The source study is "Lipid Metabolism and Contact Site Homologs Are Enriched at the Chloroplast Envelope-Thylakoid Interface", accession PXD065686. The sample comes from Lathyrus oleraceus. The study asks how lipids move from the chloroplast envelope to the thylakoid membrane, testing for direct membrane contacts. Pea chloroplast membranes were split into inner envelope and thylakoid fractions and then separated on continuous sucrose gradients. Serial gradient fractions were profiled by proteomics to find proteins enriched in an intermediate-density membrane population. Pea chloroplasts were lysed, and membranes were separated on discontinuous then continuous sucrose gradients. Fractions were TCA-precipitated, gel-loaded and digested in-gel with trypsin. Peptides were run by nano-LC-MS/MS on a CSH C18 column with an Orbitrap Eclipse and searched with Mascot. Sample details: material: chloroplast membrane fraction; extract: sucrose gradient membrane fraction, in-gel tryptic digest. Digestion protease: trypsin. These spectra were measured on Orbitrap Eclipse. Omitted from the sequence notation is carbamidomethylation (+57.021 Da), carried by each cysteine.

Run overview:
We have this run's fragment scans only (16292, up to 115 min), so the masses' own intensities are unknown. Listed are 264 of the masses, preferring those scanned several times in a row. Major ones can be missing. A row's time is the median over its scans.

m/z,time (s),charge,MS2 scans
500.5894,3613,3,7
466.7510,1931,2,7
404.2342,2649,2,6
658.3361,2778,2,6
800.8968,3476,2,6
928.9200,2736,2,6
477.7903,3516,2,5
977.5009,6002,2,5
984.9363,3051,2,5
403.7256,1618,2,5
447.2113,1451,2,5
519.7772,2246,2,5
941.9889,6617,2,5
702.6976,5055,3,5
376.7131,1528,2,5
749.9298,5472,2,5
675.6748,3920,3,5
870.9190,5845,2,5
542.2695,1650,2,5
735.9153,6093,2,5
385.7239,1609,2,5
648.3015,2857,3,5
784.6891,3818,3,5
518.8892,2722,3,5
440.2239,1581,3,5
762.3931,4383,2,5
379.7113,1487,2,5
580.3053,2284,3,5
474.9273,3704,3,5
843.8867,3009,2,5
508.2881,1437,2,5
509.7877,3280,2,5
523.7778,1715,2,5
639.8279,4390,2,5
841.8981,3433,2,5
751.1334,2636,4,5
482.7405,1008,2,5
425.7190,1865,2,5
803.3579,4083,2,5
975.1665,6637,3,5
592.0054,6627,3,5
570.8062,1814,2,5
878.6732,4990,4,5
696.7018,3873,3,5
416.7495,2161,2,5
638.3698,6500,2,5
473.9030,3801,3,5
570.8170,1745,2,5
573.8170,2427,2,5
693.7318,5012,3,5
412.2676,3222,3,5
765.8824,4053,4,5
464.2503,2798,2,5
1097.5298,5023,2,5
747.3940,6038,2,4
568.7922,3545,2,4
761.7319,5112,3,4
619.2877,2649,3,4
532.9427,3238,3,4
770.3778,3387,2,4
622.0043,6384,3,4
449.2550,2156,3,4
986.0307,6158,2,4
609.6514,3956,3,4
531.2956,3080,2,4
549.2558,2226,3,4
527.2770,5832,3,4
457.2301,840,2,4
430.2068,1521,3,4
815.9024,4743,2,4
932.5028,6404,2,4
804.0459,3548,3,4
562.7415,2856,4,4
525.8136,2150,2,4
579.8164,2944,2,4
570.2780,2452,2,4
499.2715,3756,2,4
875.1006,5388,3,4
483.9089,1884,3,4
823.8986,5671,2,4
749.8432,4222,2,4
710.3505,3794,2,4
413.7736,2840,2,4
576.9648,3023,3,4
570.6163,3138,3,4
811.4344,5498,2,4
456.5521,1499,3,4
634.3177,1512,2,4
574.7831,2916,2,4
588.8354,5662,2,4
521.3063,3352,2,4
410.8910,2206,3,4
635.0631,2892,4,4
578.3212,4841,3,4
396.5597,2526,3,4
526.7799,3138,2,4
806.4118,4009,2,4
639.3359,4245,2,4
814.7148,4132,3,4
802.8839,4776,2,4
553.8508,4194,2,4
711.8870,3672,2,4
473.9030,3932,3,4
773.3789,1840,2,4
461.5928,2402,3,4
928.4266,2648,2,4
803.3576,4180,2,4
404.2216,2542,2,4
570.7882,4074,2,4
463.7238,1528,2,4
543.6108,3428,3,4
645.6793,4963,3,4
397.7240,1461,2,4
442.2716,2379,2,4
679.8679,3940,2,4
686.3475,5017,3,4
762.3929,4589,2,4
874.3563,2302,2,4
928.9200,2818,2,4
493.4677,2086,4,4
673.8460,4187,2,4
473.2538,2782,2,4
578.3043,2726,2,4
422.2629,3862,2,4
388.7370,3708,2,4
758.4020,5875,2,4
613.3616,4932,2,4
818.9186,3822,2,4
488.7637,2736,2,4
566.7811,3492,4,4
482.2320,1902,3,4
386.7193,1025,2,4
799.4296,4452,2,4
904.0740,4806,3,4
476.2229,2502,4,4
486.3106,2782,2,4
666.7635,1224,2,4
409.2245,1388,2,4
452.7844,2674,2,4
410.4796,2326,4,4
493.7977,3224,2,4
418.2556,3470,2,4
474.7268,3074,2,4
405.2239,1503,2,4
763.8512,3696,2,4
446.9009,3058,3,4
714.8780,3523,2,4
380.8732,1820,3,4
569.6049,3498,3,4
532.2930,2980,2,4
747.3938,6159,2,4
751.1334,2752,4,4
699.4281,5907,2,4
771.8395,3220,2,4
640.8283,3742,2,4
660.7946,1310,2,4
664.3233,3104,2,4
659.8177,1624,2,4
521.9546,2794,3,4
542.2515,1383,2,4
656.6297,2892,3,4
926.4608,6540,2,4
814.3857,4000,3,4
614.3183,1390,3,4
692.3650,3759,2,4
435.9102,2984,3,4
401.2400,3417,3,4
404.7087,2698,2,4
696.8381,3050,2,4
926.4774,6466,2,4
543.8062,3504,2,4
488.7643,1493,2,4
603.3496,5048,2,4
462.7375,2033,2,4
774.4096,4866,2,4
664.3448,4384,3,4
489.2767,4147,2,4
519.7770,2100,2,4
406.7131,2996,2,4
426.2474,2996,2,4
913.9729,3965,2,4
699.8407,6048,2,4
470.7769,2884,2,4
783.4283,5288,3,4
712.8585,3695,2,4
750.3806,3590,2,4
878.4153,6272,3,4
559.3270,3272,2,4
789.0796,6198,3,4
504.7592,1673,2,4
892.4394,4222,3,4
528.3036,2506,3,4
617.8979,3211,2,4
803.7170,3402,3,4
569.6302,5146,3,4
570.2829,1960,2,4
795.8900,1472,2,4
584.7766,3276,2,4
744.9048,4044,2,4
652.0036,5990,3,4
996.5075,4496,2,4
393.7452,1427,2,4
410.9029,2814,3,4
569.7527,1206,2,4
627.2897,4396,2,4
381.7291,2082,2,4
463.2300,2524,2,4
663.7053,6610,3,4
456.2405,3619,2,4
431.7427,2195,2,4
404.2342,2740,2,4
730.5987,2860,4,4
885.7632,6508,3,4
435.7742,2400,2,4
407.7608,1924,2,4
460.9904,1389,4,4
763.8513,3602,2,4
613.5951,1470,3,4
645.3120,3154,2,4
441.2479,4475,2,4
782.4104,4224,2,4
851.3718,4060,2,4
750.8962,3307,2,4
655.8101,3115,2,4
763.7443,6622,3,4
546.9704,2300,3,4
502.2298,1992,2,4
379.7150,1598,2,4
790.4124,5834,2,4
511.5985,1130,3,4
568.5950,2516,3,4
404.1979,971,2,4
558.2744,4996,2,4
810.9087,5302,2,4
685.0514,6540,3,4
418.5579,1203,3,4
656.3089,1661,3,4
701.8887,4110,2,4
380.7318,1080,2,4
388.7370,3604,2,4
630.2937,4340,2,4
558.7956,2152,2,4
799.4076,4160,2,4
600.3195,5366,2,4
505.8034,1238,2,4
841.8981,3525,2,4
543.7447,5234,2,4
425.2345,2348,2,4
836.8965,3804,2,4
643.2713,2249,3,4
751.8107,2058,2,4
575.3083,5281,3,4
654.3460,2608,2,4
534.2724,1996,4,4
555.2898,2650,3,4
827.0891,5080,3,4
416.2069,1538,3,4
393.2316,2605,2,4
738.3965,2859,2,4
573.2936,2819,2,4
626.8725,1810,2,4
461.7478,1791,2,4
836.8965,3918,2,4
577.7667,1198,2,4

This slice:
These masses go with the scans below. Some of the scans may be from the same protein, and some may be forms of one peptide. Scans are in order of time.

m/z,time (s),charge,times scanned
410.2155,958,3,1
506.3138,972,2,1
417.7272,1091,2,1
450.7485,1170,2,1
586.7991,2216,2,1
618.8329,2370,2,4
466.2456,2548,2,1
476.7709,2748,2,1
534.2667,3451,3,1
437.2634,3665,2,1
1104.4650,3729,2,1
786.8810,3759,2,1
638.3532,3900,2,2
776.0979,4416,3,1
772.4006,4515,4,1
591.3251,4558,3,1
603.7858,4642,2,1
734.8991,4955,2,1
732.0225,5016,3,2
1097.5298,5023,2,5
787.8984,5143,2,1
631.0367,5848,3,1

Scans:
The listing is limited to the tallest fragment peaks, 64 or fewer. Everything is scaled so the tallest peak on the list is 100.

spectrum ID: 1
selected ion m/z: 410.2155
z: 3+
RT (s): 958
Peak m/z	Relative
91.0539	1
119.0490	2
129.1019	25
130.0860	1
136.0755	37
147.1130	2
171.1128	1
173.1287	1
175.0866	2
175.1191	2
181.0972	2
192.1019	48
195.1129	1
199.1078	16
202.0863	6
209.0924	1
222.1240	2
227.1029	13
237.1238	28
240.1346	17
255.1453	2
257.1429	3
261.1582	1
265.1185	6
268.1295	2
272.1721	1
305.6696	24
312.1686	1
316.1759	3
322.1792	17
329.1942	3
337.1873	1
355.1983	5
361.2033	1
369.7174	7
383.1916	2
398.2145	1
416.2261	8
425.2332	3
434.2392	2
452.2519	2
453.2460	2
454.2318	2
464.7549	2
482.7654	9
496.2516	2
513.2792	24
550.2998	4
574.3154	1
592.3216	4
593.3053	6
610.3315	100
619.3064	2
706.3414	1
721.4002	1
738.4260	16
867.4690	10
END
Identified fragments: {"y1 +R": 175.1191, "y2 +P": 272.1721, "y3 +G": 329.1942, "y4 +S": 416.2261, "y5 +P": 513.2792, "y5++": 257.1429, "y6 +P": 610.3315, "y6++": 305.6696, "y7 +K": 738.4260, "y7++": 369.7174, "y8 +E": 867.4690, "y8++": 434.2392, "y9++ +P": 482.7654, "y9+++": 322.1792, "b2 +YT": 265.1185, "b5 +PEK": 619.3064, "y2-NH3": 255.1453, "y3-NH3": 312.1686, "y4-H2O": 398.2145, "y5-NH3": 496.2516, "y6-H2O": 592.3216, "y6-NH3": 593.3053, "y7-NH3": 721.4002, "y7-NH3++": 361.2033, "y8-H2O++": 425.2332, "a2": 237.1238, "internal TP-CO": 171.1128, "internal TP-H2O": 181.0972, "internal PP": 195.1129, "internal TP": 199.1078, "internal PE-H2O": 209.0924, "internal PE": 227.1029, "internal PEK-H2O": 337.1873, "internal PEK": 355.1983, "internal PEKP": 452.2519, "immonium Y": 136.0755}
Best candidate: YTPEKPPSGPR 99%
From: NADP-dependent oxidoreductase domain-containing protein (KIW84_055380, A0A9D4X078)

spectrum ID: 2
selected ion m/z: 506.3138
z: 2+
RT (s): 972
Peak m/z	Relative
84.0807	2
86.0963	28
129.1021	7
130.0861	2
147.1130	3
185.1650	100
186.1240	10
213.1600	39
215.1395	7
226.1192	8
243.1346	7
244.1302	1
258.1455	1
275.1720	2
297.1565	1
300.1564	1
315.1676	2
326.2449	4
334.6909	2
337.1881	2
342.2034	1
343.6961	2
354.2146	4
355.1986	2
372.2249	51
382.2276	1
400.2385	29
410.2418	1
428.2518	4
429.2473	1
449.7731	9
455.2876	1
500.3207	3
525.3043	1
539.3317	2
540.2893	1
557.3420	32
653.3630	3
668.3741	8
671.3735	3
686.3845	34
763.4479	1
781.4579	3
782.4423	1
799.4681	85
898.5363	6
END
Identified fragments: {"y1 +K": 147.1130, "y2 +Q": 275.1720, "y3 +P": 372.2249, "y4 +K": 500.3207, "y5 +G": 557.3420, "y6 +E": 686.3845, "y6++": 343.6961, "y7 +L": 799.4681, "y7++": 400.2385, "y8 +V": 898.5363, "y8++": 449.7731, "b2 +LV": 213.1600, "b3 +L": 326.2449, "b4 +E": 455.2876, "y1-H2O": 129.1021, "y1-NH3": 130.0861, "y2-NH3": 258.1455, "y3-H2O": 354.2146, "y3-NH3": 355.1986, "y6-H2O": 668.3741, "y6-H2O++": 334.6909, "y7-H2O": 781.4579, "y7-NH3": 782.4423, "a2": 185.1650, "internal GK": 186.1240, "internal LE-CO": 215.1395, "internal PQ": 226.1192, "internal LE": 243.1346, "internal EGK-H2O": 297.1565, "internal LEG": 300.1564, "internal EGK": 315.1676, "internal VLE": 342.2034, "internal LEGK": 428.2518, "immonium K-NH3": 84.0807, "immonium L/I": 86.0963}
Best candidate: LVLEGKPQK 99%
From: Protein FATTY ACID EXPORT 3, chloroplastic (KIW84_033921, A0A9D4XY60)

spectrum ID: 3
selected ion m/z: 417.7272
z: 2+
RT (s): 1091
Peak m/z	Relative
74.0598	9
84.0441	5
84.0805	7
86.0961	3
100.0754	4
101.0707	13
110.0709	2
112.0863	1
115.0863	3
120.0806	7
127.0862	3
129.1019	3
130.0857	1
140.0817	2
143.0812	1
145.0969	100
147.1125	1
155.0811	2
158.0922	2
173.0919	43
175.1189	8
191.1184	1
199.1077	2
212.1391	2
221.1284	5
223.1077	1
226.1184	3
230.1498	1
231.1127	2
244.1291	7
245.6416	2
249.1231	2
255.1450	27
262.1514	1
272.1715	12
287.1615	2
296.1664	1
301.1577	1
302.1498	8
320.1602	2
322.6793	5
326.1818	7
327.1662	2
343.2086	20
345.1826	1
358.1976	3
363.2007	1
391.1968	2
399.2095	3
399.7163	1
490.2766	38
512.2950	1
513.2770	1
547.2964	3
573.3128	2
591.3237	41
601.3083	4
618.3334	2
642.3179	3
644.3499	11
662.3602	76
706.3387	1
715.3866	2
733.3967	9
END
Identified fragments: {"y1 +R": 175.1189, "y2 +P": 272.1715, "y3 +A": 343.2086, "y4 +F": 490.2766, "y4++": 245.6416, "y5 +T": 591.3237, "y5++": 296.1664, "y6 +A": 662.3602, "y7 +A": 733.3967, "b2 +TA": 173.0919, "b3 +A": 244.1291, "y1-NH3": 158.0922, "y2-NH3": 255.1450, "y3-NH3": 326.1818, "y5-H2O": 573.3128, "y5-H2O++": 287.1615, "y6-H2O": 644.3499, "y6-H2O++": 322.6793, "y7-H2O": 715.3866, "y7-H2O++": 358.1976, "b2-H2O": 155.0811, "b3-H2O": 226.1184, "b4-H2O": 327.1662, "b7-H2O": 642.3179, "a1": 74.0598, "a2": 145.0969, "internal AA-CO": 115.0863, "internal AA": 143.0812, "internal TF-CO": 221.1284, "internal TF-H2O": 231.1127, "internal TF": 249.1231, "internal ATF-H2O": 302.1498, "internal ATF": 320.1602, "internal AATF": 391.1968, "immonium R-NH3": 112.0863, "immonium F": 120.0806}
Best candidate: TAATFAPR 99%
From: Transcriptional repressor (KIW84_032277, A0A9D5B1G6)

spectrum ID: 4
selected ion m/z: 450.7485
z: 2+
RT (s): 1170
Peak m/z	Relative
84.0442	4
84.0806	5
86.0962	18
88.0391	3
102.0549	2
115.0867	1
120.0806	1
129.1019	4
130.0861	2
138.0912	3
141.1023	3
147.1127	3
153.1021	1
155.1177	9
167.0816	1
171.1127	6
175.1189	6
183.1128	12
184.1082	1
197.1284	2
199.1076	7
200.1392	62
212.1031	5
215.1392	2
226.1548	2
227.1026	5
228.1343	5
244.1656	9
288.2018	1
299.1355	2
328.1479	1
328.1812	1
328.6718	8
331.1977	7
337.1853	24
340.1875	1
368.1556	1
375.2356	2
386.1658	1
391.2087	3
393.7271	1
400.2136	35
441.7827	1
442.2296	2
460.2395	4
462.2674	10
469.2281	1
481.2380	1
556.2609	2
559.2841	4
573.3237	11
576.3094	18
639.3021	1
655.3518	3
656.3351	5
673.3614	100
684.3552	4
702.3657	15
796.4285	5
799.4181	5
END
Identified fragments: {"y1 +R": 175.1189, "y2 +I": 288.2018, "y3 +S": 375.2356, "y4 +S": 462.2674, "y5 +N": 576.3094, "y6 +P": 673.3614, "y6++": 337.1853, "y7++ +L": 393.7271, "b2 +NL": 228.1343, "y5-NH3": 559.2841, "y6-H2O": 655.3518, "y6-NH3": 656.3351, "y6-H2O++": 328.1812, "y6-NH3++": 328.6718, "a2": 200.1392, "internal PN-CO": 184.1082, "internal PN": 212.1031, "internal PNS": 299.1355, "internal PNSS": 386.1658, "immonium L/I": 86.0962}
Best candidate: NLPNSSIR 99%
From: Uncharacterized protein (KIW84_076701, A0A9D4W0K0)
Further peaks fit a co-eluting peptide: TPELESPK (2+, m/z 450.74): y1 147.1127, b2 199.1076, y2 244.1656, b3 328.1479, y3 331.1977, y4 460.2395, y5 573.3237, y6 702.3657, y7 799.4181

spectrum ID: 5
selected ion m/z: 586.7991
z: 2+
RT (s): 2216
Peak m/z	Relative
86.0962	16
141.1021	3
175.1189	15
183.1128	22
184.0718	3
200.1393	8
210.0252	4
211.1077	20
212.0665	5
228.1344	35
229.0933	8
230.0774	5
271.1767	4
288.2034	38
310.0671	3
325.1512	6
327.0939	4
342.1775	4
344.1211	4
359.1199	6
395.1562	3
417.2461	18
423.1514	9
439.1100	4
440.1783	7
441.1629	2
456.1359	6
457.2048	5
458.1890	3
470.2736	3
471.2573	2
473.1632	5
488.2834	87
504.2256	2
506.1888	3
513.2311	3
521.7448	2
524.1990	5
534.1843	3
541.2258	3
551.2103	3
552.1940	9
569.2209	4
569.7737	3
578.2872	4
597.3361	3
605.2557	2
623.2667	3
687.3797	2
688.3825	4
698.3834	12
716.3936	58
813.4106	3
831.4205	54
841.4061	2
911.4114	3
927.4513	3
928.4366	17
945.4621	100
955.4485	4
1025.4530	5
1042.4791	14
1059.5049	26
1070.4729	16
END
Identified fragments: {"y1 +R": 175.1189, "y2 +L": 288.2034, "y3 +E": 417.2461, "y4 +A": 488.2834, "y6 +EV": 716.3936, "y7 +D": 831.4205, "y8 +N": 945.4621, "y9 +N": 1059.5049, "b2 +LN": 228.1344, "b3 +N": 342.1775, "b4 +D": 457.2048, "y2-NH3": 271.1767, "y4-H2O": 470.2736, "y4-NH3": 471.2573, "y6-H2O": 698.3834, "y7-H2O": 813.4106, "y8-H2O": 927.4513, "y8-NH3": 928.4366, "y9-NH3": 1042.4791, "y9-NH3++": 521.7448, "b2-NH3": 211.1077, "b3-NH3": 325.1512, "b4-NH3": 440.1783, "b5-NH3": 569.2209, "a2": 200.1393, "precursor-NH3++": 578.2872, "internal NN": 229.0933, "internal ND": 230.0774, "internal NND": 344.1211, "internal NDE": 359.1199, "internal NDEV": 458.1890, "internal NNDE": 473.1632, "immonium L/I": 86.0962}
Best candidate: LNNDEVAELR 99%
From: NADP-dependent oxidoreductase domain-containing protein (KIW84_055380, A0A9D4X078)

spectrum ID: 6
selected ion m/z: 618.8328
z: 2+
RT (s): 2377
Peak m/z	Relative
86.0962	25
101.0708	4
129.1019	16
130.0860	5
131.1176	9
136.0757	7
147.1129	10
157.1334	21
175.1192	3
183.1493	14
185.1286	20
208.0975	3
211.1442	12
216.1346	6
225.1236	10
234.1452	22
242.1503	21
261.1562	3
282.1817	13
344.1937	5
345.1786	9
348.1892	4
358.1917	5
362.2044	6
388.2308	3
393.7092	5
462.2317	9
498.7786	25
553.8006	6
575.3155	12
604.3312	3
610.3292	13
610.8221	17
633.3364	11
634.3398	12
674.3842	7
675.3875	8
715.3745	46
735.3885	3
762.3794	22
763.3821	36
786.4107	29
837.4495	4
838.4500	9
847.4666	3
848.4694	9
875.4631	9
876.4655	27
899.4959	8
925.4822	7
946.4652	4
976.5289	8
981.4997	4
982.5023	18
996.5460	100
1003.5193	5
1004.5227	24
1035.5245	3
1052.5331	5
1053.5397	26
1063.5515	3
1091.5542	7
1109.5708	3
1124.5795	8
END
Identified fragments: {"y1 +K": 147.1129, "y2 +N": 261.1562, "y3 +S": 348.1892, "y4 +N": 462.2317, "y5 +L": 575.3155, "y6 +V": 674.3842, "y7 +Y": 837.4495, "y9 +GS": 981.4997, "y10 +A": 1052.5331, "b2 +LA": 185.1286, "y1-H2O": 129.1019, "y1-NH3": 130.0860, "a2": 157.1334, "immonium L/I": 86.0962, "immonium Y": 136.0757}
Best candidate: LAAGSYVLNSNK 99%
From: Elongation factor G, chloroplastic (KIW84_042149, A0A9D4XAI7)
Further peaks fit a co-eluting peptide: RLTFDEIQSK (2+, m/z 618.83): y2 234.1452, y3 362.2044, y5 604.3312, b5 633.3364, b6 762.3794, b7 875.4631, b8 1003.5193

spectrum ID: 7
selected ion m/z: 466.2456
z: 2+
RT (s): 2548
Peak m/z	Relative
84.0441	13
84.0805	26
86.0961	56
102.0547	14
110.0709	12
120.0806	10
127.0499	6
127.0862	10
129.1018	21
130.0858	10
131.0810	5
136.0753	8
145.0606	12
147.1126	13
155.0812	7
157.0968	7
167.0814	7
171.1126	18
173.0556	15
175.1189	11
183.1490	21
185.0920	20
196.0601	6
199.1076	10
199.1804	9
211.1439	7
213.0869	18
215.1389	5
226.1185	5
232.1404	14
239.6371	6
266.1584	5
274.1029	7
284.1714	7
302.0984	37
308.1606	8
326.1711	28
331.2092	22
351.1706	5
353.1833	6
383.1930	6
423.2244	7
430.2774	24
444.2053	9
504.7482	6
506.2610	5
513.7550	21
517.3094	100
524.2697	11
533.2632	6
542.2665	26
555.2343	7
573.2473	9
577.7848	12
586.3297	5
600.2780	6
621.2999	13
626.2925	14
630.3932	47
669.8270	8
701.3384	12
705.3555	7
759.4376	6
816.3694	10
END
Identified fragments: {"y1 +R": 175.1189, "y2 +G": 232.1404, "y3 +V": 331.2092, "y4 +V": 430.2774, "y5 +S": 517.3094, "y6 +L": 630.3932, "y7 +E": 759.4376, "b2 +N(+0.98)G": 173.0556, "b3 +E": 302.0984, "a2": 145.0606, "a3": 274.1029, "immonium E-H2O": 84.0441, "immonium L/I": 86.0961, "immonium E": 102.0547}
Best candidate: N(+0.98)GELSVVGR 98%
From: Uncharacterized protein (KIW84_076701, A0A9D4W0K0)

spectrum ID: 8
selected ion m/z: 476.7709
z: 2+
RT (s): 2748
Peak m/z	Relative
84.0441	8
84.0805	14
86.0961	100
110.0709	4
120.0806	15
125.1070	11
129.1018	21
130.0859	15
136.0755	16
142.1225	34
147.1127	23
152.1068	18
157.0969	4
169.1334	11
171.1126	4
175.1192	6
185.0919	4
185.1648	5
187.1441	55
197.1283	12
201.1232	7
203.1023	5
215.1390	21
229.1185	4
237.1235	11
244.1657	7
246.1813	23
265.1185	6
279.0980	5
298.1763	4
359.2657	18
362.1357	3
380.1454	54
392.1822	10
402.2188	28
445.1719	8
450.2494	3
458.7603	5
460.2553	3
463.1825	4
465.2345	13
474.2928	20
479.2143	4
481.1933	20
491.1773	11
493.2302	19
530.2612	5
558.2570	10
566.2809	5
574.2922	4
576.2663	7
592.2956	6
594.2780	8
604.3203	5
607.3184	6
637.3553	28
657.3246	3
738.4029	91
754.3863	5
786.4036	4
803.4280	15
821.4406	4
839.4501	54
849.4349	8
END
Identified fragments: {"y1 +K": 147.1127, "y2 +V": 246.1813, "y3 +I": 359.2657, "y4 +D": 474.2928, "y5 +Y": 637.3553, "y6 +T": 738.4029, "y7 +T": 839.4501, "b2 +LT": 215.1390, "b5 +TYD": 594.2780, "y1-H2O": 129.1018, "y1-NH3": 130.0859, "y7-H2O": 821.4406, "b2-H2O": 197.1283, "b3-H2O": 298.1763, "b5-H2O": 576.2663, "a2": 187.1441, "a5": 566.2809, "internal TT-H2O": 185.0919, "internal DI-CO": 201.1232, "internal TT": 203.1023, "internal DI": 229.1185, "internal TY-CO": 237.1235, "internal TY": 265.1185, "internal YD": 279.0980, "internal TYD-H2O": 362.1357, "internal TYD": 380.1454, "internal YDI": 392.1822, "internal TTYD": 481.1933, "internal TYDI": 493.2302, "immonium K-NH3": 84.0805, "immonium L/I": 86.0961, "immonium Y": 136.0755}
Best candidate: LTTYDIVK 99%
From: Uncharacterized protein (KIW84_076701, A0A9D4W0K0)

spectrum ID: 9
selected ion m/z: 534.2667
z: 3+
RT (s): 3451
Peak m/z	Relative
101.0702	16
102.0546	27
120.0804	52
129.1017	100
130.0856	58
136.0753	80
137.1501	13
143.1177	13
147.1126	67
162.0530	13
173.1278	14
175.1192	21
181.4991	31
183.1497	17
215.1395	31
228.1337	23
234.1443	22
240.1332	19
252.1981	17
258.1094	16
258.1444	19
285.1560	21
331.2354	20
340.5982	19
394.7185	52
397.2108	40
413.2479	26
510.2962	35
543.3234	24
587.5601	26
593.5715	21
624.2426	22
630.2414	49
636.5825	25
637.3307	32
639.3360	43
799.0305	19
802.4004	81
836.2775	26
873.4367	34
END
Identified fragments: {"y1 +K": 147.1126, "y2 +S": 234.1443, "y3 +Y": 397.2108, "y4 +L": 510.2962, "y5 +E": 639.3360, "y6 +Y": 802.4004, "y7 +A": 873.4367, "b2 +VQ": 228.1337, "b3 +G": 285.1560, "y1-H2O": 129.1017, "y1-NH3": 130.0856, "immonium Q": 101.0702, "immonium E": 102.0546, "immonium Y": 136.0753}
Best candidate: VQGVSQEAYELYSK 99%
From: Protein FATTY ACID EXPORT 3, chloroplastic (KIW84_033921, A0A9D4XY60)

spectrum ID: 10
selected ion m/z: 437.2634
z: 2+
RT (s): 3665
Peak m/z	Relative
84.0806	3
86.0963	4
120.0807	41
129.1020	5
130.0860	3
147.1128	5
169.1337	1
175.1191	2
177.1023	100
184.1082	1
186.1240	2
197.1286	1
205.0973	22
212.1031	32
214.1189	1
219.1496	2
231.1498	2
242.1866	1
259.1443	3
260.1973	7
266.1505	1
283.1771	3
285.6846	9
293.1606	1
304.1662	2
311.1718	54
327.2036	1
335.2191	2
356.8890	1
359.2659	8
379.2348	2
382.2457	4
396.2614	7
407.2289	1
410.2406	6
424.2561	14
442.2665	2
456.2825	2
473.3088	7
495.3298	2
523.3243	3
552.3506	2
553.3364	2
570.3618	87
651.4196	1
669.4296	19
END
Identified fragments: {"y1 +K": 147.1128, "y2 +L": 260.1973, "y3 +V": 359.2659, "y4 +N": 473.3088, "y5 +P": 570.3618, "y5++": 285.6846, "y6 +V": 669.4296, "y6++": 335.2191, "b2 +GF": 205.0973, "b3 +V": 304.1662, "y1-H2O": 129.1020, "y1-NH3": 130.0860, "y2-H2O": 242.1866, "y4-NH3": 456.2825, "y5-NH3": 553.3364, "a2": 177.1023, "internal VP-CO": 169.1337, "internal PN-CO": 184.1082, "internal NV-CO": 186.1240, "internal VP": 197.1286, "internal PN": 212.1031, "internal NV": 214.1189, "internal VPN": 311.1718, "internal NVL": 327.2036, "internal VPNV": 410.2406, "internal PNVL": 424.2561, "immonium K-NH3": 84.0806, "immonium L/I": 86.0963, "immonium F": 120.0807}
Best candidate: GFVPNVLK 99%
From: Uncharacterized protein (KIW84_076701, A0A9D4W0K0)

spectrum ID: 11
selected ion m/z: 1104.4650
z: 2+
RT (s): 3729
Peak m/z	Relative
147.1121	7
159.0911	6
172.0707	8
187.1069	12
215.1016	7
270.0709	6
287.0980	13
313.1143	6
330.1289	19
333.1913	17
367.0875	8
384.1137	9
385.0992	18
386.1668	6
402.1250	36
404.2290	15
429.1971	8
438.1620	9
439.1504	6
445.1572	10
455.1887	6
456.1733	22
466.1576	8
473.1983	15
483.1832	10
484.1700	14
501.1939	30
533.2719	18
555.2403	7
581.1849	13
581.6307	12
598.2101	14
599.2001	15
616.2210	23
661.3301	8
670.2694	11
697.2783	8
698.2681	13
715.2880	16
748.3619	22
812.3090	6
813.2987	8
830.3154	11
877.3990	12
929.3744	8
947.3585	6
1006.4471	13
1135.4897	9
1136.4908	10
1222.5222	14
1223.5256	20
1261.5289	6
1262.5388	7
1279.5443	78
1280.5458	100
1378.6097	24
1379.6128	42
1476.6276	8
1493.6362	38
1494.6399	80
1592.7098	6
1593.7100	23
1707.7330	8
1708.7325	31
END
Identified fragments: {"y1 +K": 147.1121, "y2 +W": 333.1913, "y3 +A": 404.2290, "y4 +E": 533.2719, "y5 +Q": 661.3301, "y6 +S": 748.3619, "y7 +E": 877.3990, "y8 +E": 1006.4471, "y9 +E": 1135.4897, "y10 +S": 1222.5222, "y11 +G": 1279.5443, "y12 +V": 1378.6097, "y13 +D": 1493.6362, "y14 +V": 1592.7098, "y15 +D": 1707.7330, "b2 +GN": 172.0707, "b3 +D": 287.0980, "b4 +D": 402.1250, "b5 +V": 501.1939, "b6 +D": 616.2210, "b7 +V": 715.2880, "b8 +D": 830.3154, "y11-H2O": 1261.5289, "b3-NH3": 270.0709, "b4-H2O": 384.1137, "b4-NH3": 385.0992, "b5-H2O": 483.1832, "b5-NH3": 484.1700, "b6-H2O": 598.2101, "b6-NH3": 599.2001, "b7-H2O": 697.2783, "b7-NH3": 698.2681, "b8-H2O": 812.3090, "a5": 473.1983, "internal DV-CO": 187.1069, "internal DV": 215.1016, "internal DDV": 330.1289, "internal DVDV": 429.1971, "internal DDVD": 445.1572, "immonium W": 159.0911, "y9 iso1": 1136.4908, "y10 iso1": 1223.5256, "y11-H2O iso1": 1262.5388, "y11 iso1": 1280.5458}
Best candidate: GNDDVDVDVGSEEESQEAWK 99%
From: Protein FATTY ACID EXPORT 3, chloroplastic (KIW84_033921, A0A9D4XY60)

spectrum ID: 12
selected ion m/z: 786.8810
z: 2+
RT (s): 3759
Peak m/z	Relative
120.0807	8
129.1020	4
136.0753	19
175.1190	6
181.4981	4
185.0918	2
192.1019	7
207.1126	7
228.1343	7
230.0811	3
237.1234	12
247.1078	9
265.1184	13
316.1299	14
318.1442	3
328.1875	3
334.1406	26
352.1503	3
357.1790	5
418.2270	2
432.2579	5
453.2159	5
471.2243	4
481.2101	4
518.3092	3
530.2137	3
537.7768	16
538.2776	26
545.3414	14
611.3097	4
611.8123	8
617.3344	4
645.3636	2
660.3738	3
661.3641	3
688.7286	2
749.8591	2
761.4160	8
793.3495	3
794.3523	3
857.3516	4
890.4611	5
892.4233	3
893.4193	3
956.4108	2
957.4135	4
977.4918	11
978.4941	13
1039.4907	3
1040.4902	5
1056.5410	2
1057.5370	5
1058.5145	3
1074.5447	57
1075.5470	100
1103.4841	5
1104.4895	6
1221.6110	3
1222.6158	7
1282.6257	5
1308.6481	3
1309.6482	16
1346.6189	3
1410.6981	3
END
Identified fragments: {"y1 +R": 175.1190, "y4 +GTV": 432.2579, "y5 +I": 545.3414, "y6 +D": 660.3738, "y7 +T": 761.4160, "y8 +E": 890.4611, "y9 +S": 977.4918, "y10 +P": 1074.5447, "y10++": 537.7768, "y11 +F": 1221.6110, "y11++": 611.3097, "y12 +S": 1308.6481, "b2 +YT": 265.1184, "b3 +S": 352.1503, "y10-H2O": 1056.5410, "b2-H2O": 247.1078, "b3-H2O": 334.1406, "b4-H2O": 481.2101, "a2": 237.1234, "internal PS": 185.0918, "internal PSETD": 530.2137, "immonium F": 120.0807, "immonium Y": 136.0753}
Best candidate: YTSFPSETDIGTVR 99%
From: ATG8-interacting protein 1 (KIW84_033597, A0A9D4XWB6)

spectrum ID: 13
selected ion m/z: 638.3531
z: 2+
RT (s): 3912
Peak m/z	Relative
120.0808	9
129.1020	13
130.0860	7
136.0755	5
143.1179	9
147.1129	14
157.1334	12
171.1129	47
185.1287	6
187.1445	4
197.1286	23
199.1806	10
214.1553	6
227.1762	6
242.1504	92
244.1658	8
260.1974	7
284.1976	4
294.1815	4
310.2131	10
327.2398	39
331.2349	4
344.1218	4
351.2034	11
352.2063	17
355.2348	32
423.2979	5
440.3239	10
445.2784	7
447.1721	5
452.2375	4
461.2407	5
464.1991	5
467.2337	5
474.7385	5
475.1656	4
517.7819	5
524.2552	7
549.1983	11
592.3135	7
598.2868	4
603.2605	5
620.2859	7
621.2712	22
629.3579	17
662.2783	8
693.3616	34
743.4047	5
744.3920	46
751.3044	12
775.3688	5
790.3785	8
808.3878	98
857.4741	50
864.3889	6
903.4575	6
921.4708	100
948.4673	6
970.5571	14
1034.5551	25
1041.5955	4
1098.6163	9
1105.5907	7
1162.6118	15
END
Identified fragments: {"y1 +K": 147.1129, "y2 +L": 260.1974, "y3 +A": 331.2349, "y4 +N": 445.2784, "y5 +M(+15.99)": 592.3135, "y6 +T": 693.3616, "y7 +D": 808.3878, "y8 +L": 921.4708, "y8++": 461.2407, "y9 +L": 1034.5551, "y9++": 517.7819, "y10 +A": 1105.5907, "y11 +G": 1162.6118, "b2 +LG": 171.1129, "b3 +A": 242.1504, "b4 +L": 355.2348, "y1-H2O": 129.1020, "y1-NH3": 130.0860, "y7-CH4SO": 744.3920, "y7-H2O": 790.3785, "y8-CH4SO": 857.4741, "y8-H2O": 903.4575, "y8-H2O++": 452.2375, "y9-CH4SO": 970.5571, "y10-CH4SO": 1041.5955, "y11-CH4SO": 1098.6163, "a2": 143.1179, "a3": 214.1553, "a4": 327.2398, "internal AL-CO": 157.1334, "internal AL": 185.1287, "internal LL-CO": 199.1806, "internal LL": 227.1762}
Best candidate: LGALLDTM(+15.99)NALK 99%
From: ACT domain-containing protein ACR (KIW84_058391, A0A9D5APB7)

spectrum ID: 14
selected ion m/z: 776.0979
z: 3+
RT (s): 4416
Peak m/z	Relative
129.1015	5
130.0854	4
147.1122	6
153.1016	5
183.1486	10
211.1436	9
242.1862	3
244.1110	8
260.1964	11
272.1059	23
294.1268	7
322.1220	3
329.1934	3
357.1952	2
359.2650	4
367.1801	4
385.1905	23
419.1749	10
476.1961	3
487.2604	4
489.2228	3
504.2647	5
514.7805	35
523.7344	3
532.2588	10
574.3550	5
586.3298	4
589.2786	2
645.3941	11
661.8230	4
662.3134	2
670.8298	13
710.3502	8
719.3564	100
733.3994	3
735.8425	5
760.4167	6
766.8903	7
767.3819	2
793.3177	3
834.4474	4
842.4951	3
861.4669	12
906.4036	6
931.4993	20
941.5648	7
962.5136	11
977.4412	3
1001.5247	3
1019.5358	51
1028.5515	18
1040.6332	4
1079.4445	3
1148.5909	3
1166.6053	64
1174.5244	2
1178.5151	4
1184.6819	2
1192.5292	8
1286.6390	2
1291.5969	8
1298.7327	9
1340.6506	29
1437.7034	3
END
Identified fragments: {"y3 +PGR": 329.1934, "y5 +SA": 487.2604, "y6 +V": 586.3298, "y7 +F": 733.3994, "y8 +T": 834.4474, "y9 +P": 931.4993, "y10 +P": 1028.5515, "y10++": 514.7805, "y13 +SGN": 1286.6390, "b5": 504.2647, "b8 +KPI": 842.4951, "b9 +V": 941.5648, "b10 +V": 1040.6332, "b12 +SG": 1184.6819, "b13 +N": 1298.7327}
Best candidate: TTSTLKPIVVSGNPPTFVSAPGR 99%
From: Glycosylated integral ER membrane protein (KIW84_021765, A0A9D5B5S7)

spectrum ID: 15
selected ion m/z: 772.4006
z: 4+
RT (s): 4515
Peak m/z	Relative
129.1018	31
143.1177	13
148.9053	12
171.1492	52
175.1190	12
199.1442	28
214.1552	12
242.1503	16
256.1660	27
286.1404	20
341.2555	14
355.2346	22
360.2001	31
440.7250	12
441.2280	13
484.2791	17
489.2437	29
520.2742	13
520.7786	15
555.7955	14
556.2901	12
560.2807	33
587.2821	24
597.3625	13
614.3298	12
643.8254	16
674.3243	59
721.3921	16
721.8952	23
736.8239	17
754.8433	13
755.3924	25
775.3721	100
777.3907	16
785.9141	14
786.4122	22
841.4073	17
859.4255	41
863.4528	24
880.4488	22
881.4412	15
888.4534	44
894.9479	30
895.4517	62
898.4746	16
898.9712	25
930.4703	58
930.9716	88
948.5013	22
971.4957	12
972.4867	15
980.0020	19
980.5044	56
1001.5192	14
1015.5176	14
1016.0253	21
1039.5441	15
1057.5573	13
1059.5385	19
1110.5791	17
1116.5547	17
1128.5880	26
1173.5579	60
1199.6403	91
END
Identified fragments: {"y1 +R": 175.1190, "y3 +GQ": 360.2001, "y4 +E": 489.2437, "y5 +A": 560.2807, "y6 +N": 674.3243, "y7 +T": 775.3721, "y8 +I": 888.4534, "y11 +PTI": 1199.6403, "y14++ +GGK": 721.3921, "y15++ +E": 785.9141, "y16++ +M(+15.99)": 859.4255, "y17++ +A": 894.9479, "y18++ +A": 930.4703, "y19++ +V": 980.0020, "y20++ +A": 1015.5176, "b2 +VV": 199.1442, "b3 +G": 256.1660, "b5 +ID": 484.2791, "b6 +L": 597.3625, "b11": 1057.5573, "b12 +A": 1128.5880, "y18-CH4SO++": 898.4746, "y19-NH3++": 971.4957, "b11-H2O": 1039.5441, "b12-H2O": 1110.5791, "a2": 171.1492, "internal AVA": 242.1503, "internal GID": 286.1404, "y14++ iso1": 721.8952, "y15++ iso1": 786.4122, "y17++ iso1": 895.4517, "y18-CH4SO++ iso1": 898.9712, "y18++ iso1": 930.9716, "y20++ iso1": 1016.0253}
Best candidate: VVGIDLGTTNSAVAAM(+15.99)EGGKPTIITNAEGQR 99%
From: Stromal 70 kDa heat shock-related protein, chloroplastic (HSP70, Q02028)

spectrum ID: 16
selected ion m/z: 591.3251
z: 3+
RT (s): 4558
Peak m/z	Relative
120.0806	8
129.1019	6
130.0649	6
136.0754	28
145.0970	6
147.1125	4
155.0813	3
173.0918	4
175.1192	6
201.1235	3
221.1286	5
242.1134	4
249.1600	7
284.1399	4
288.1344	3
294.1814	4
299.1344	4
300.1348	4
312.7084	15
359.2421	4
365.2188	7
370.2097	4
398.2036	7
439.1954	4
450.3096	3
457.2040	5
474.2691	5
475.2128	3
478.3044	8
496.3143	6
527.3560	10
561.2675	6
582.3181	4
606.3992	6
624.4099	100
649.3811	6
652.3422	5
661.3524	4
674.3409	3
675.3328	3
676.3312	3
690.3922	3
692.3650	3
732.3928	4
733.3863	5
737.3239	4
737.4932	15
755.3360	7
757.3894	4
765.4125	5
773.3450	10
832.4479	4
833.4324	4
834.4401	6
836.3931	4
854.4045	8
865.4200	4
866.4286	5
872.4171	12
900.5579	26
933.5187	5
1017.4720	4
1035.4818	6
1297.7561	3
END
Identified fragments: {"y1 +K": 147.1125, "y5": 527.3560, "y6 +P": 624.4099, "y6++": 312.7084, "y7 +L": 737.4932, "y8 +Y": 900.5579, "y13": 1297.7561, "y13++": 649.3811, "b2 +AT": 173.0918, "b6": 475.2128, "b10": 773.3450, "b11 +V": 872.4171, "b12 +Y": 1035.4818, "y1-H2O": 129.1019, "b2-H2O": 155.0813, "b3-H2O": 242.1134, "b4-H2O": 299.1344, "b6-H2O": 457.2040, "b10-H2O": 755.3360, "b11-H2O": 854.4045, "b12-H2O": 1017.4720, "a2": 145.0970, "internal PPV": 294.1814, "internal PPVA": 365.2188, "internal PGSGV": 398.2036, "internal PPVAL": 478.3044, "internal PGSGVY": 561.2675, "immonium Y": 136.0754}
Best candidate: ATSGSAPGSGVYLPPVALK 90%
From: Uncharacterized protein (KIW84_066423, A0A9D5AB61)

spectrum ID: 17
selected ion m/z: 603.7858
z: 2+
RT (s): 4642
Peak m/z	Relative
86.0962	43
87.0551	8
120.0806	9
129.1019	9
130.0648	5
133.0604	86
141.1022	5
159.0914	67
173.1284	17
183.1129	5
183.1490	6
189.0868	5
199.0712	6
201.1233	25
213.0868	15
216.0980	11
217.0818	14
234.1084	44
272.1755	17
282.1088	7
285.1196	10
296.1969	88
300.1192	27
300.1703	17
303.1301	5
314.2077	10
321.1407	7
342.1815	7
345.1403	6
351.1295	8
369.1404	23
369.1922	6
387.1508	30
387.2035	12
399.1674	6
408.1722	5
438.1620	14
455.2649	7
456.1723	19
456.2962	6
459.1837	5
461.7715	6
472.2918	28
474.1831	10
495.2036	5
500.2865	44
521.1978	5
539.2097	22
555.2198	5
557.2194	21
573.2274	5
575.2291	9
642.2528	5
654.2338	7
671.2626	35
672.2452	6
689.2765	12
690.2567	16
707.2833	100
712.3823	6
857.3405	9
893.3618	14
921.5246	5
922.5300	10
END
Identified fragments: {"y1 +N": 133.0604, "y2 +T": 234.1084, "y3 +S": 321.1407, "y4 +S": 408.1722, "y5 +S": 495.2036, "y7 +PD": 707.2833, "y8 +W": 893.3618, "b2 +IS": 201.1233, "b3 +I": 314.2077, "b4 +W": 500.2865, "y2-H2O": 216.0980, "y2-NH3": 217.0818, "y3-H2O": 303.1301, "y7-H2O": 689.2765, "y7-NH3": 690.2567, "b2-H2O": 183.1129, "b3-H2O": 296.1969, "a2": 173.1284, "a4": 472.2918, "internal ST": 189.0868, "internal PD": 213.0868, "internal IW-CO": 272.1755, "internal PDS-H2O": 282.1088, "internal PDS": 300.1192, "internal IW": 300.1703, "internal SIW-H2O": 369.1922, "internal PDSS": 387.1508, "internal SIW": 387.2035, "internal WPD": 399.1674, "internal PDSSS": 474.1831, "internal PDSSST": 575.2291, "immonium L/I": 86.0962, "immonium N": 87.0551, "immonium W": 159.0914}
Best candidate: ISIWPDSSSTN 99%
From: Uncharacterized protein (KIW84_066423, A0A9D5AB61)

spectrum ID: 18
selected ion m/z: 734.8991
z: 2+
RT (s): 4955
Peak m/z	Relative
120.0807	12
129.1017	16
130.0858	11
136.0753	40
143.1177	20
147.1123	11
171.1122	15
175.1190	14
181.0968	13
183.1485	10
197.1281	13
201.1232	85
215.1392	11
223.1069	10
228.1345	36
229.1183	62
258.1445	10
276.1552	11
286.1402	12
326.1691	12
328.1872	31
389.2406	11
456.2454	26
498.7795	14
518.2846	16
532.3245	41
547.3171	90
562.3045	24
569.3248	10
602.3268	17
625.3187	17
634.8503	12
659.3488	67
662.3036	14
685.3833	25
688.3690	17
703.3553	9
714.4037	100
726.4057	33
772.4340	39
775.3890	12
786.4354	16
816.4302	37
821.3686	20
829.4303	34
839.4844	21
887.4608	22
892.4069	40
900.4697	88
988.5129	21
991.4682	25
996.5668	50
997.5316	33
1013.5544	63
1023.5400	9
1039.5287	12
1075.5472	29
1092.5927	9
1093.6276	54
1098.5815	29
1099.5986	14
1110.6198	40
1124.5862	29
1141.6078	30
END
Identified fragments: {"y1 +K": 147.1123, "y2 +E": 276.1552, "y3 +I": 389.2406, "y4 +E": 518.2846, "y6 +PV": 714.4037, "y7 +D": 829.4303, "y8 +A": 900.4697, "y9 +I": 1013.5544, "y10 +Q": 1141.6078, "b2 +DL": 229.1183, "b3 +V": 328.1872, "b4 +Q": 456.2454, "b5 +I": 569.3248, "y1-H2O": 129.1017, "y1-NH3": 130.0858, "y2-H2O": 258.1445, "y10-NH3": 1124.5862, "y10-H2O++": 562.3045, "a2": 201.1232, "internal PVE": 326.1691}
Best candidate: DLVQIADPVEIEK 99%
From: Glutamyl-tRNA(Gln) amidotransferase subunit B, chloroplastic/mitochondrial (GATB, A0A9D4YAZ7)
Further peaks fit a co-eluting peptide: KKFETLSYLPPLTPEQLAK (3+, m/z 735.09): y6 685.3833, y7 786.4354, y9 996.5668, b8 997.5316, y10 1093.6276, b9 1110.6198

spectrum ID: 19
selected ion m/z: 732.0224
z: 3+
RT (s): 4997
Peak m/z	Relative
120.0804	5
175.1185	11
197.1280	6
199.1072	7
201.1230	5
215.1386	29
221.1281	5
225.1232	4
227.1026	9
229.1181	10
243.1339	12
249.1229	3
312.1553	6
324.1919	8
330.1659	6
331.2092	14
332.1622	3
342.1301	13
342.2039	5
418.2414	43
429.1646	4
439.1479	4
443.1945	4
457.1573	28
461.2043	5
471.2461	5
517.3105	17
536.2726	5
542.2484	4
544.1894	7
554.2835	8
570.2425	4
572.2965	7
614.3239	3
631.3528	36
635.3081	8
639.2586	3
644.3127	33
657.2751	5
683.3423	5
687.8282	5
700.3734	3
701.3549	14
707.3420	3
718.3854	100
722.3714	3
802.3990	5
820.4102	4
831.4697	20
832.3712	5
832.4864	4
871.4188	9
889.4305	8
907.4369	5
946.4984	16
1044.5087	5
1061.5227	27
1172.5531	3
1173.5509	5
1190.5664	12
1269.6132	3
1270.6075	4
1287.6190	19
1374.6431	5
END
Identified fragments: {"y1 +R": 175.1185, "y3 +GV": 331.2092, "y4 +S": 418.2414, "y5 +V": 517.3105, "y6 +N": 631.3528, "y7 +S": 718.3854, "y8 +L": 831.4697, "y9 +D": 946.4984, "y10 +D": 1061.5227, "y11 +E": 1190.5664, "y12 +P": 1287.6190, "y12++": 644.3127, "y13 +S": 1374.6431, "y13++": 687.8282, "b2 +EI": 243.1339, "b3 +V": 342.2039, "b4 +E": 471.2461, "b5 +T": 572.2965, "b7 +FT": 820.4102, "b8 +S": 907.4369, "y6-NH3": 614.3239, "y7-H2O": 700.3734, "y11-H2O": 1172.5531, "y12-H2O": 1269.6132, "y12-H2O++": 635.3081, "b2-H2O": 225.1232, "b3-H2O": 324.1919, "b5-H2O": 554.2835, "b6-H2O": 701.3549, "b7-H2O": 802.3990, "b8-H2O": 889.4305, "a2": 215.1386, "internal PE-CO": 199.1072, "internal LS": 201.1230, "internal TF-CO": 221.1281, "internal PE": 227.1026, "internal VE": 229.1181, "internal TF": 249.1229, "internal VET-H2O": 312.1553, "internal VET": 330.1659, "internal PED": 342.1301, "internal SPED": 429.1646, "internal PEDD": 457.1573, "internal PEDDL": 570.2425, "internal PEDDLS": 657.2751, "immonium F": 120.0804, "y12-H2O iso1": 1270.6075}
Best candidate: EIVETFTSPEDDLSNVSGVR 99%
From: Protein FATTY ACID EXPORT 3, chloroplastic (KIW84_033921, A0A9D4XY60)

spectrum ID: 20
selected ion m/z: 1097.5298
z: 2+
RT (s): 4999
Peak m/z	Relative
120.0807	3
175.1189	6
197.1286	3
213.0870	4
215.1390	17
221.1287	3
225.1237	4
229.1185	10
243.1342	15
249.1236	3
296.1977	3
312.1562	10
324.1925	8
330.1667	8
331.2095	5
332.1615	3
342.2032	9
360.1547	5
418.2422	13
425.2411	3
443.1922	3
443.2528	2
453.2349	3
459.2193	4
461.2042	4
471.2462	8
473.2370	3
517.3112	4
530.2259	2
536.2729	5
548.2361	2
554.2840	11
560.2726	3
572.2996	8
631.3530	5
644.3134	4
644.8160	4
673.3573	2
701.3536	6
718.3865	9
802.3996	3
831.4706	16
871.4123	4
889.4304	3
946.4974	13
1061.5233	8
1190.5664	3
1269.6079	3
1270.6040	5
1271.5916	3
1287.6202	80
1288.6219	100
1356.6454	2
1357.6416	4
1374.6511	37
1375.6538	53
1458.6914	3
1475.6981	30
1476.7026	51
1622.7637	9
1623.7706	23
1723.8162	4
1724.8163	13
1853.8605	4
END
Same neutral mass as scan 19, at another charge and at about the same time. The peaks in common include that scan's y7, y8, y9, y10, y11, y12, y12++ and y13.
Identified fragments: {"y1 +R": 175.1189, "y3 +GV": 331.2095, "y4 +S": 418.2422, "y5 +V": 517.3112, "y6 +N": 631.3530, "y7 +S": 718.3865, "y8 +L": 831.4706, "y9 +D": 946.4974, "y10 +D": 1061.5233, "y11 +E": 1190.5664, "y12 +P": 1287.6202, "y12++": 644.3134, "y13 +S": 1374.6511, "y14 +T": 1475.6981, "y15 +F": 1622.7637, "y16 +T": 1723.8162, "b2 +EI": 243.1342, "b3 +V": 342.2032, "b4 +E": 471.2462, "b5 +T": 572.2996, "y12-H2O": 1269.6079, "y12-NH3": 1270.6040, "y13-H2O": 1356.6454, "b2-H2O": 225.1237, "b3-H2O": 324.1925, "b4-H2O": 453.2349, "b5-H2O": 554.2840, "b6-H2O": 701.3536, "b7-H2O": 802.3996, "b8-H2O": 889.4304, "a2": 215.1390, "a4": 443.2528, "internal TF-CO": 221.1287, "internal VE": 229.1185, "internal TF": 249.1236, "internal VET-H2O": 312.1562, "internal VET": 330.1667, "immonium F": 120.0807, "y12++ iso1": 644.8160, "y12 iso1": 1288.6219, "y13 iso1": 1375.6538, "y14 iso1": 1476.7026}
Best candidate: EIVETFTSPEDDLSNVSGVR 99%
From: Protein FATTY ACID EXPORT 3, chloroplastic (KIW84_033921, A0A9D4XY60)

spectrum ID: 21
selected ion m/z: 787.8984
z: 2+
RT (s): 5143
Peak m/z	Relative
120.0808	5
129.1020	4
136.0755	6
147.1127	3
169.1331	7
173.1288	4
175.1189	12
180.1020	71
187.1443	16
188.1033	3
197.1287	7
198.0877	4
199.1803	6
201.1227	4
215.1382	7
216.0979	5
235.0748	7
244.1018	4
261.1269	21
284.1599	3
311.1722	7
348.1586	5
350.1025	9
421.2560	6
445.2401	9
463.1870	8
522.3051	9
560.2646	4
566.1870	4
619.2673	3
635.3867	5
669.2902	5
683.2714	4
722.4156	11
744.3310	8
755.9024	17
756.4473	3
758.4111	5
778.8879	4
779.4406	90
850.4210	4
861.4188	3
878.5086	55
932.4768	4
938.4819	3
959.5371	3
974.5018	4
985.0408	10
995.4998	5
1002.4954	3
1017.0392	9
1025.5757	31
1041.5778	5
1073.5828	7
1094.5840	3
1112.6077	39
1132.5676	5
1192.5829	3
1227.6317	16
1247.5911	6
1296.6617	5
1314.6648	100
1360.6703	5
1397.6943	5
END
Identified fragments: {"y1 +R": 175.1189, "y3 +FV": 421.2560, "y4 +T": 522.3051, "y5 +L": 635.3867, "y6 +S": 722.4156, "y7 +G": 779.4406, "y8 +V": 878.5086, "y9 +F": 1025.5757, "y10 +S": 1112.6077, "y11 +D": 1227.6317, "y12 +S": 1314.6648, "b2 +IM(+15.99)": 261.1269, "b3 +S": 348.1586, "b4 +D": 463.1870, "y12-H2O": 1296.6617, "b2-CH4SO": 197.1287, "b3-CH4SO": 284.1599, "precursor-CH4SO++": 755.9024, "precursor-H2O++": 778.8879, "internal SL-CO": 173.1288, "internal LT-CO": 187.1443, "internal SL": 201.1227, "internal LT": 215.1382, "internal M(+15.99)S": 235.0748, "internal M(+15.99)SD": 350.1025, "immonium F": 120.0808}
Best candidate: IM(+15.99)SDSFVGSLTFVR 99%
From: Elongation factor G, chloroplastic (KIW84_042149, A0A9D4XAI7)

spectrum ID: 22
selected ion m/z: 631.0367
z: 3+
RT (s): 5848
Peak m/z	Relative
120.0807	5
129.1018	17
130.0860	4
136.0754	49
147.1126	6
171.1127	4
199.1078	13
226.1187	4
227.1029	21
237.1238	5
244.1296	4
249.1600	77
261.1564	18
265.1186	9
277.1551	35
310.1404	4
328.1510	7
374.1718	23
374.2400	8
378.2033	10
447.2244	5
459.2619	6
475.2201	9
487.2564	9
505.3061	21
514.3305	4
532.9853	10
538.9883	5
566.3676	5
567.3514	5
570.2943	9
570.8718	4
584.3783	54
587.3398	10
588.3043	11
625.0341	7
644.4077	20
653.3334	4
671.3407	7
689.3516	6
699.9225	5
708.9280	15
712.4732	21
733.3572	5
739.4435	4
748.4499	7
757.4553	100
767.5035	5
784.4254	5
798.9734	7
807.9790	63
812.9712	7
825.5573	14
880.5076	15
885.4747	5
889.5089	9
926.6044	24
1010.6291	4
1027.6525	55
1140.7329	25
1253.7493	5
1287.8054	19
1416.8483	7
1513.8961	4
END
Identified fragments: {"y1 +K": 147.1126, "y2 +N": 261.1564, "y3 +L": 374.2400, "y5 +PL": 584.3783, "y6 +K": 712.4732, "y7 +L": 825.5573, "y8 +T": 926.6044, "y9 +T": 1027.6525, "y9++": 514.3305, "y10 +L": 1140.7329, "y10++": 570.8718, "y11 +F": 1287.8054, "y11++": 644.4077, "y12 +E": 1416.8483, "y12++": 708.9280, "y13 +P": 1513.8961, "y13++": 757.4553, "y13+++": 505.3061, "y14++ +T": 807.9790, "y14+++": 538.9883, "y15++ +Y": 889.5089, "b2 +IY": 277.1551, "b3 +T": 378.2033, "y1-H2O": 129.1018, "y1-NH3": 130.0860, "y2-NH3": 244.1296, "y5-NH3": 567.3514, "y9-NH3": 1010.6291, "y12-H2O++": 699.9225, "y13-H2O++": 748.4499, "y14-H2O++": 798.9734, "y15-H2O++": 880.5076, "b6-H2O": 733.3572, "a2": 249.1600, "precursor-H2O+++": 625.0341, "internal TP-CO": 171.1127, "internal TP": 199.1078, "internal PE": 227.1029, "internal YT-CO": 237.1238, "internal YT": 265.1186, "internal TPE-H2O": 310.1404, "internal TPE": 328.1510, "internal PEF": 374.1718, "internal TPEF": 475.2201, "internal PEFL": 487.2564, "internal PEFLT": 588.3043, "internal PEFLTT": 689.3516, "immonium F": 120.0807, "immonium Y": 136.0754}
Best candidate: IYTPEFLTTLKPLLNK 99%
From: NADP-dependent oxidoreductase domain-containing protein (KIW84_055380, A0A9D4X078)

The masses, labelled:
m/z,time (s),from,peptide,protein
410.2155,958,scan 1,YTPEKPPSGPR,NADP-dependent oxidoreductase domain-containing protein (A0A9D4X078)
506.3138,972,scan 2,LVLEGKPQK,"Protein FATTY ACID EXPORT 3, chloroplastic (A0A9D4XY60)"
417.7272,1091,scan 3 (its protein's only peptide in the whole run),TAATFAPR,Transcriptional repressor (A0A9D5B1G6) (rests on one peptide)
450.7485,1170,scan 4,NLPNSSIR,Uncharacterized protein (A0A9D4W0K0)
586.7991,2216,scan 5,LNNDEVAELR,NADP-dependent oxidoreductase domain-containing protein (A0A9D4X078)
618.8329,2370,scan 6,LAAGSYVLNSNK,"Elongation factor G, chloroplastic (A0A9D4XAI7)"
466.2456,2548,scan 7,N(+0.98)GELSVVGR,Uncharacterized protein (A0A9D4W0K0)
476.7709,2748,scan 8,LTTYDIVK,Uncharacterized protein (A0A9D4W0K0)
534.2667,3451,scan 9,VQGVSQEAYELYSK,"Protein FATTY ACID EXPORT 3, chloroplastic (A0A9D4XY60)"
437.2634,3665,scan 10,GFVPNVLK,Uncharacterized protein (A0A9D4W0K0)
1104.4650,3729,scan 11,GNDDVDVDVGSEEESQEAWK,"Protein FATTY ACID EXPORT 3, chloroplastic (A0A9D4XY60)"
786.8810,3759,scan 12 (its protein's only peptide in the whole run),YTSFPSETDIGTVR,ATG8-interacting protein 1 (A0A9D4XWB6) (rests on one peptide)
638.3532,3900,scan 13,LGALLDTM(+15.99)NALK,ACT domain-containing protein ACR (A0A9D5APB7)
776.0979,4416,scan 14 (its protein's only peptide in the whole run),TTSTLKPIVVSGNPPTFVSAPGR,Glycosylated integral ER membrane protein (A0A9D5B5S7) (rests on one peptide)
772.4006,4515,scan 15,VVGIDLGTTNSAVAAM(+15.99)EGGKPTIITNAEGQR,HSP70
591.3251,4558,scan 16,ATSGSAPGSGVYLPPVALK,Uncharacterized protein (A0A9D5AB61)
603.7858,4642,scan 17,ISIWPDSSSTN,Uncharacterized protein (A0A9D5AB61)
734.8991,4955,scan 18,DLVQIADPVEIEK,GATB
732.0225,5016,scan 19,EIVETFTSPEDDLSNVSGVR,"Protein FATTY ACID EXPORT 3, chloroplastic (A0A9D4XY60)"
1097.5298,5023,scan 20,EIVETFTSPEDDLSNVSGVR,"Protein FATTY ACID EXPORT 3, chloroplastic (A0A9D4XY60)"
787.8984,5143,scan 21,IM(+15.99)SDSFVGSLTFVR,"Elongation factor G, chloroplastic (A0A9D4XAI7)"
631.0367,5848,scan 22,IYTPEFLTTLKPLLNK,NADP-dependent oxidoreductase domain-containing protein (A0A9D4X078)

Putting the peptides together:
- Scans 1, 5 and 22: 3 peptides of NADP-dependent oxidoreductase domain-containing protein (KIW84_055380, A0A9D4X078). These scans cover residues 290-300, 303-318 and 367-376 of its 393 residues.
- Scans 2, 9, 11, 19 and 20: 4 peptides of Protein FATTY ACID EXPORT 3, chloroplastic (KIW84_033921, A0A9D4XY60). These scans cover residues 73-92, 105-118, 169-188 and 289-297 of its 307 residues.
- Scans 4, 7, 8 and 10: 4 peptides of Uncharacterized protein (KIW84_076701, A0A9D4W0K0). These scans cover residues 180-188 and 332-355 of its 380 residues.
- Scans 6 and 21: 2 peptides of Elongation factor G, chloroplastic (KIW84_042149, A0A9D4XAI7). These scans cover residues 399-412 and 418-429 of its 779 residues.
- Scans 16 and 17: 2 peptides of Uncharacterized protein (KIW84_066423, A0A9D5AB61). These scans cover residues 89-107 and 181-191 of its 191 residues.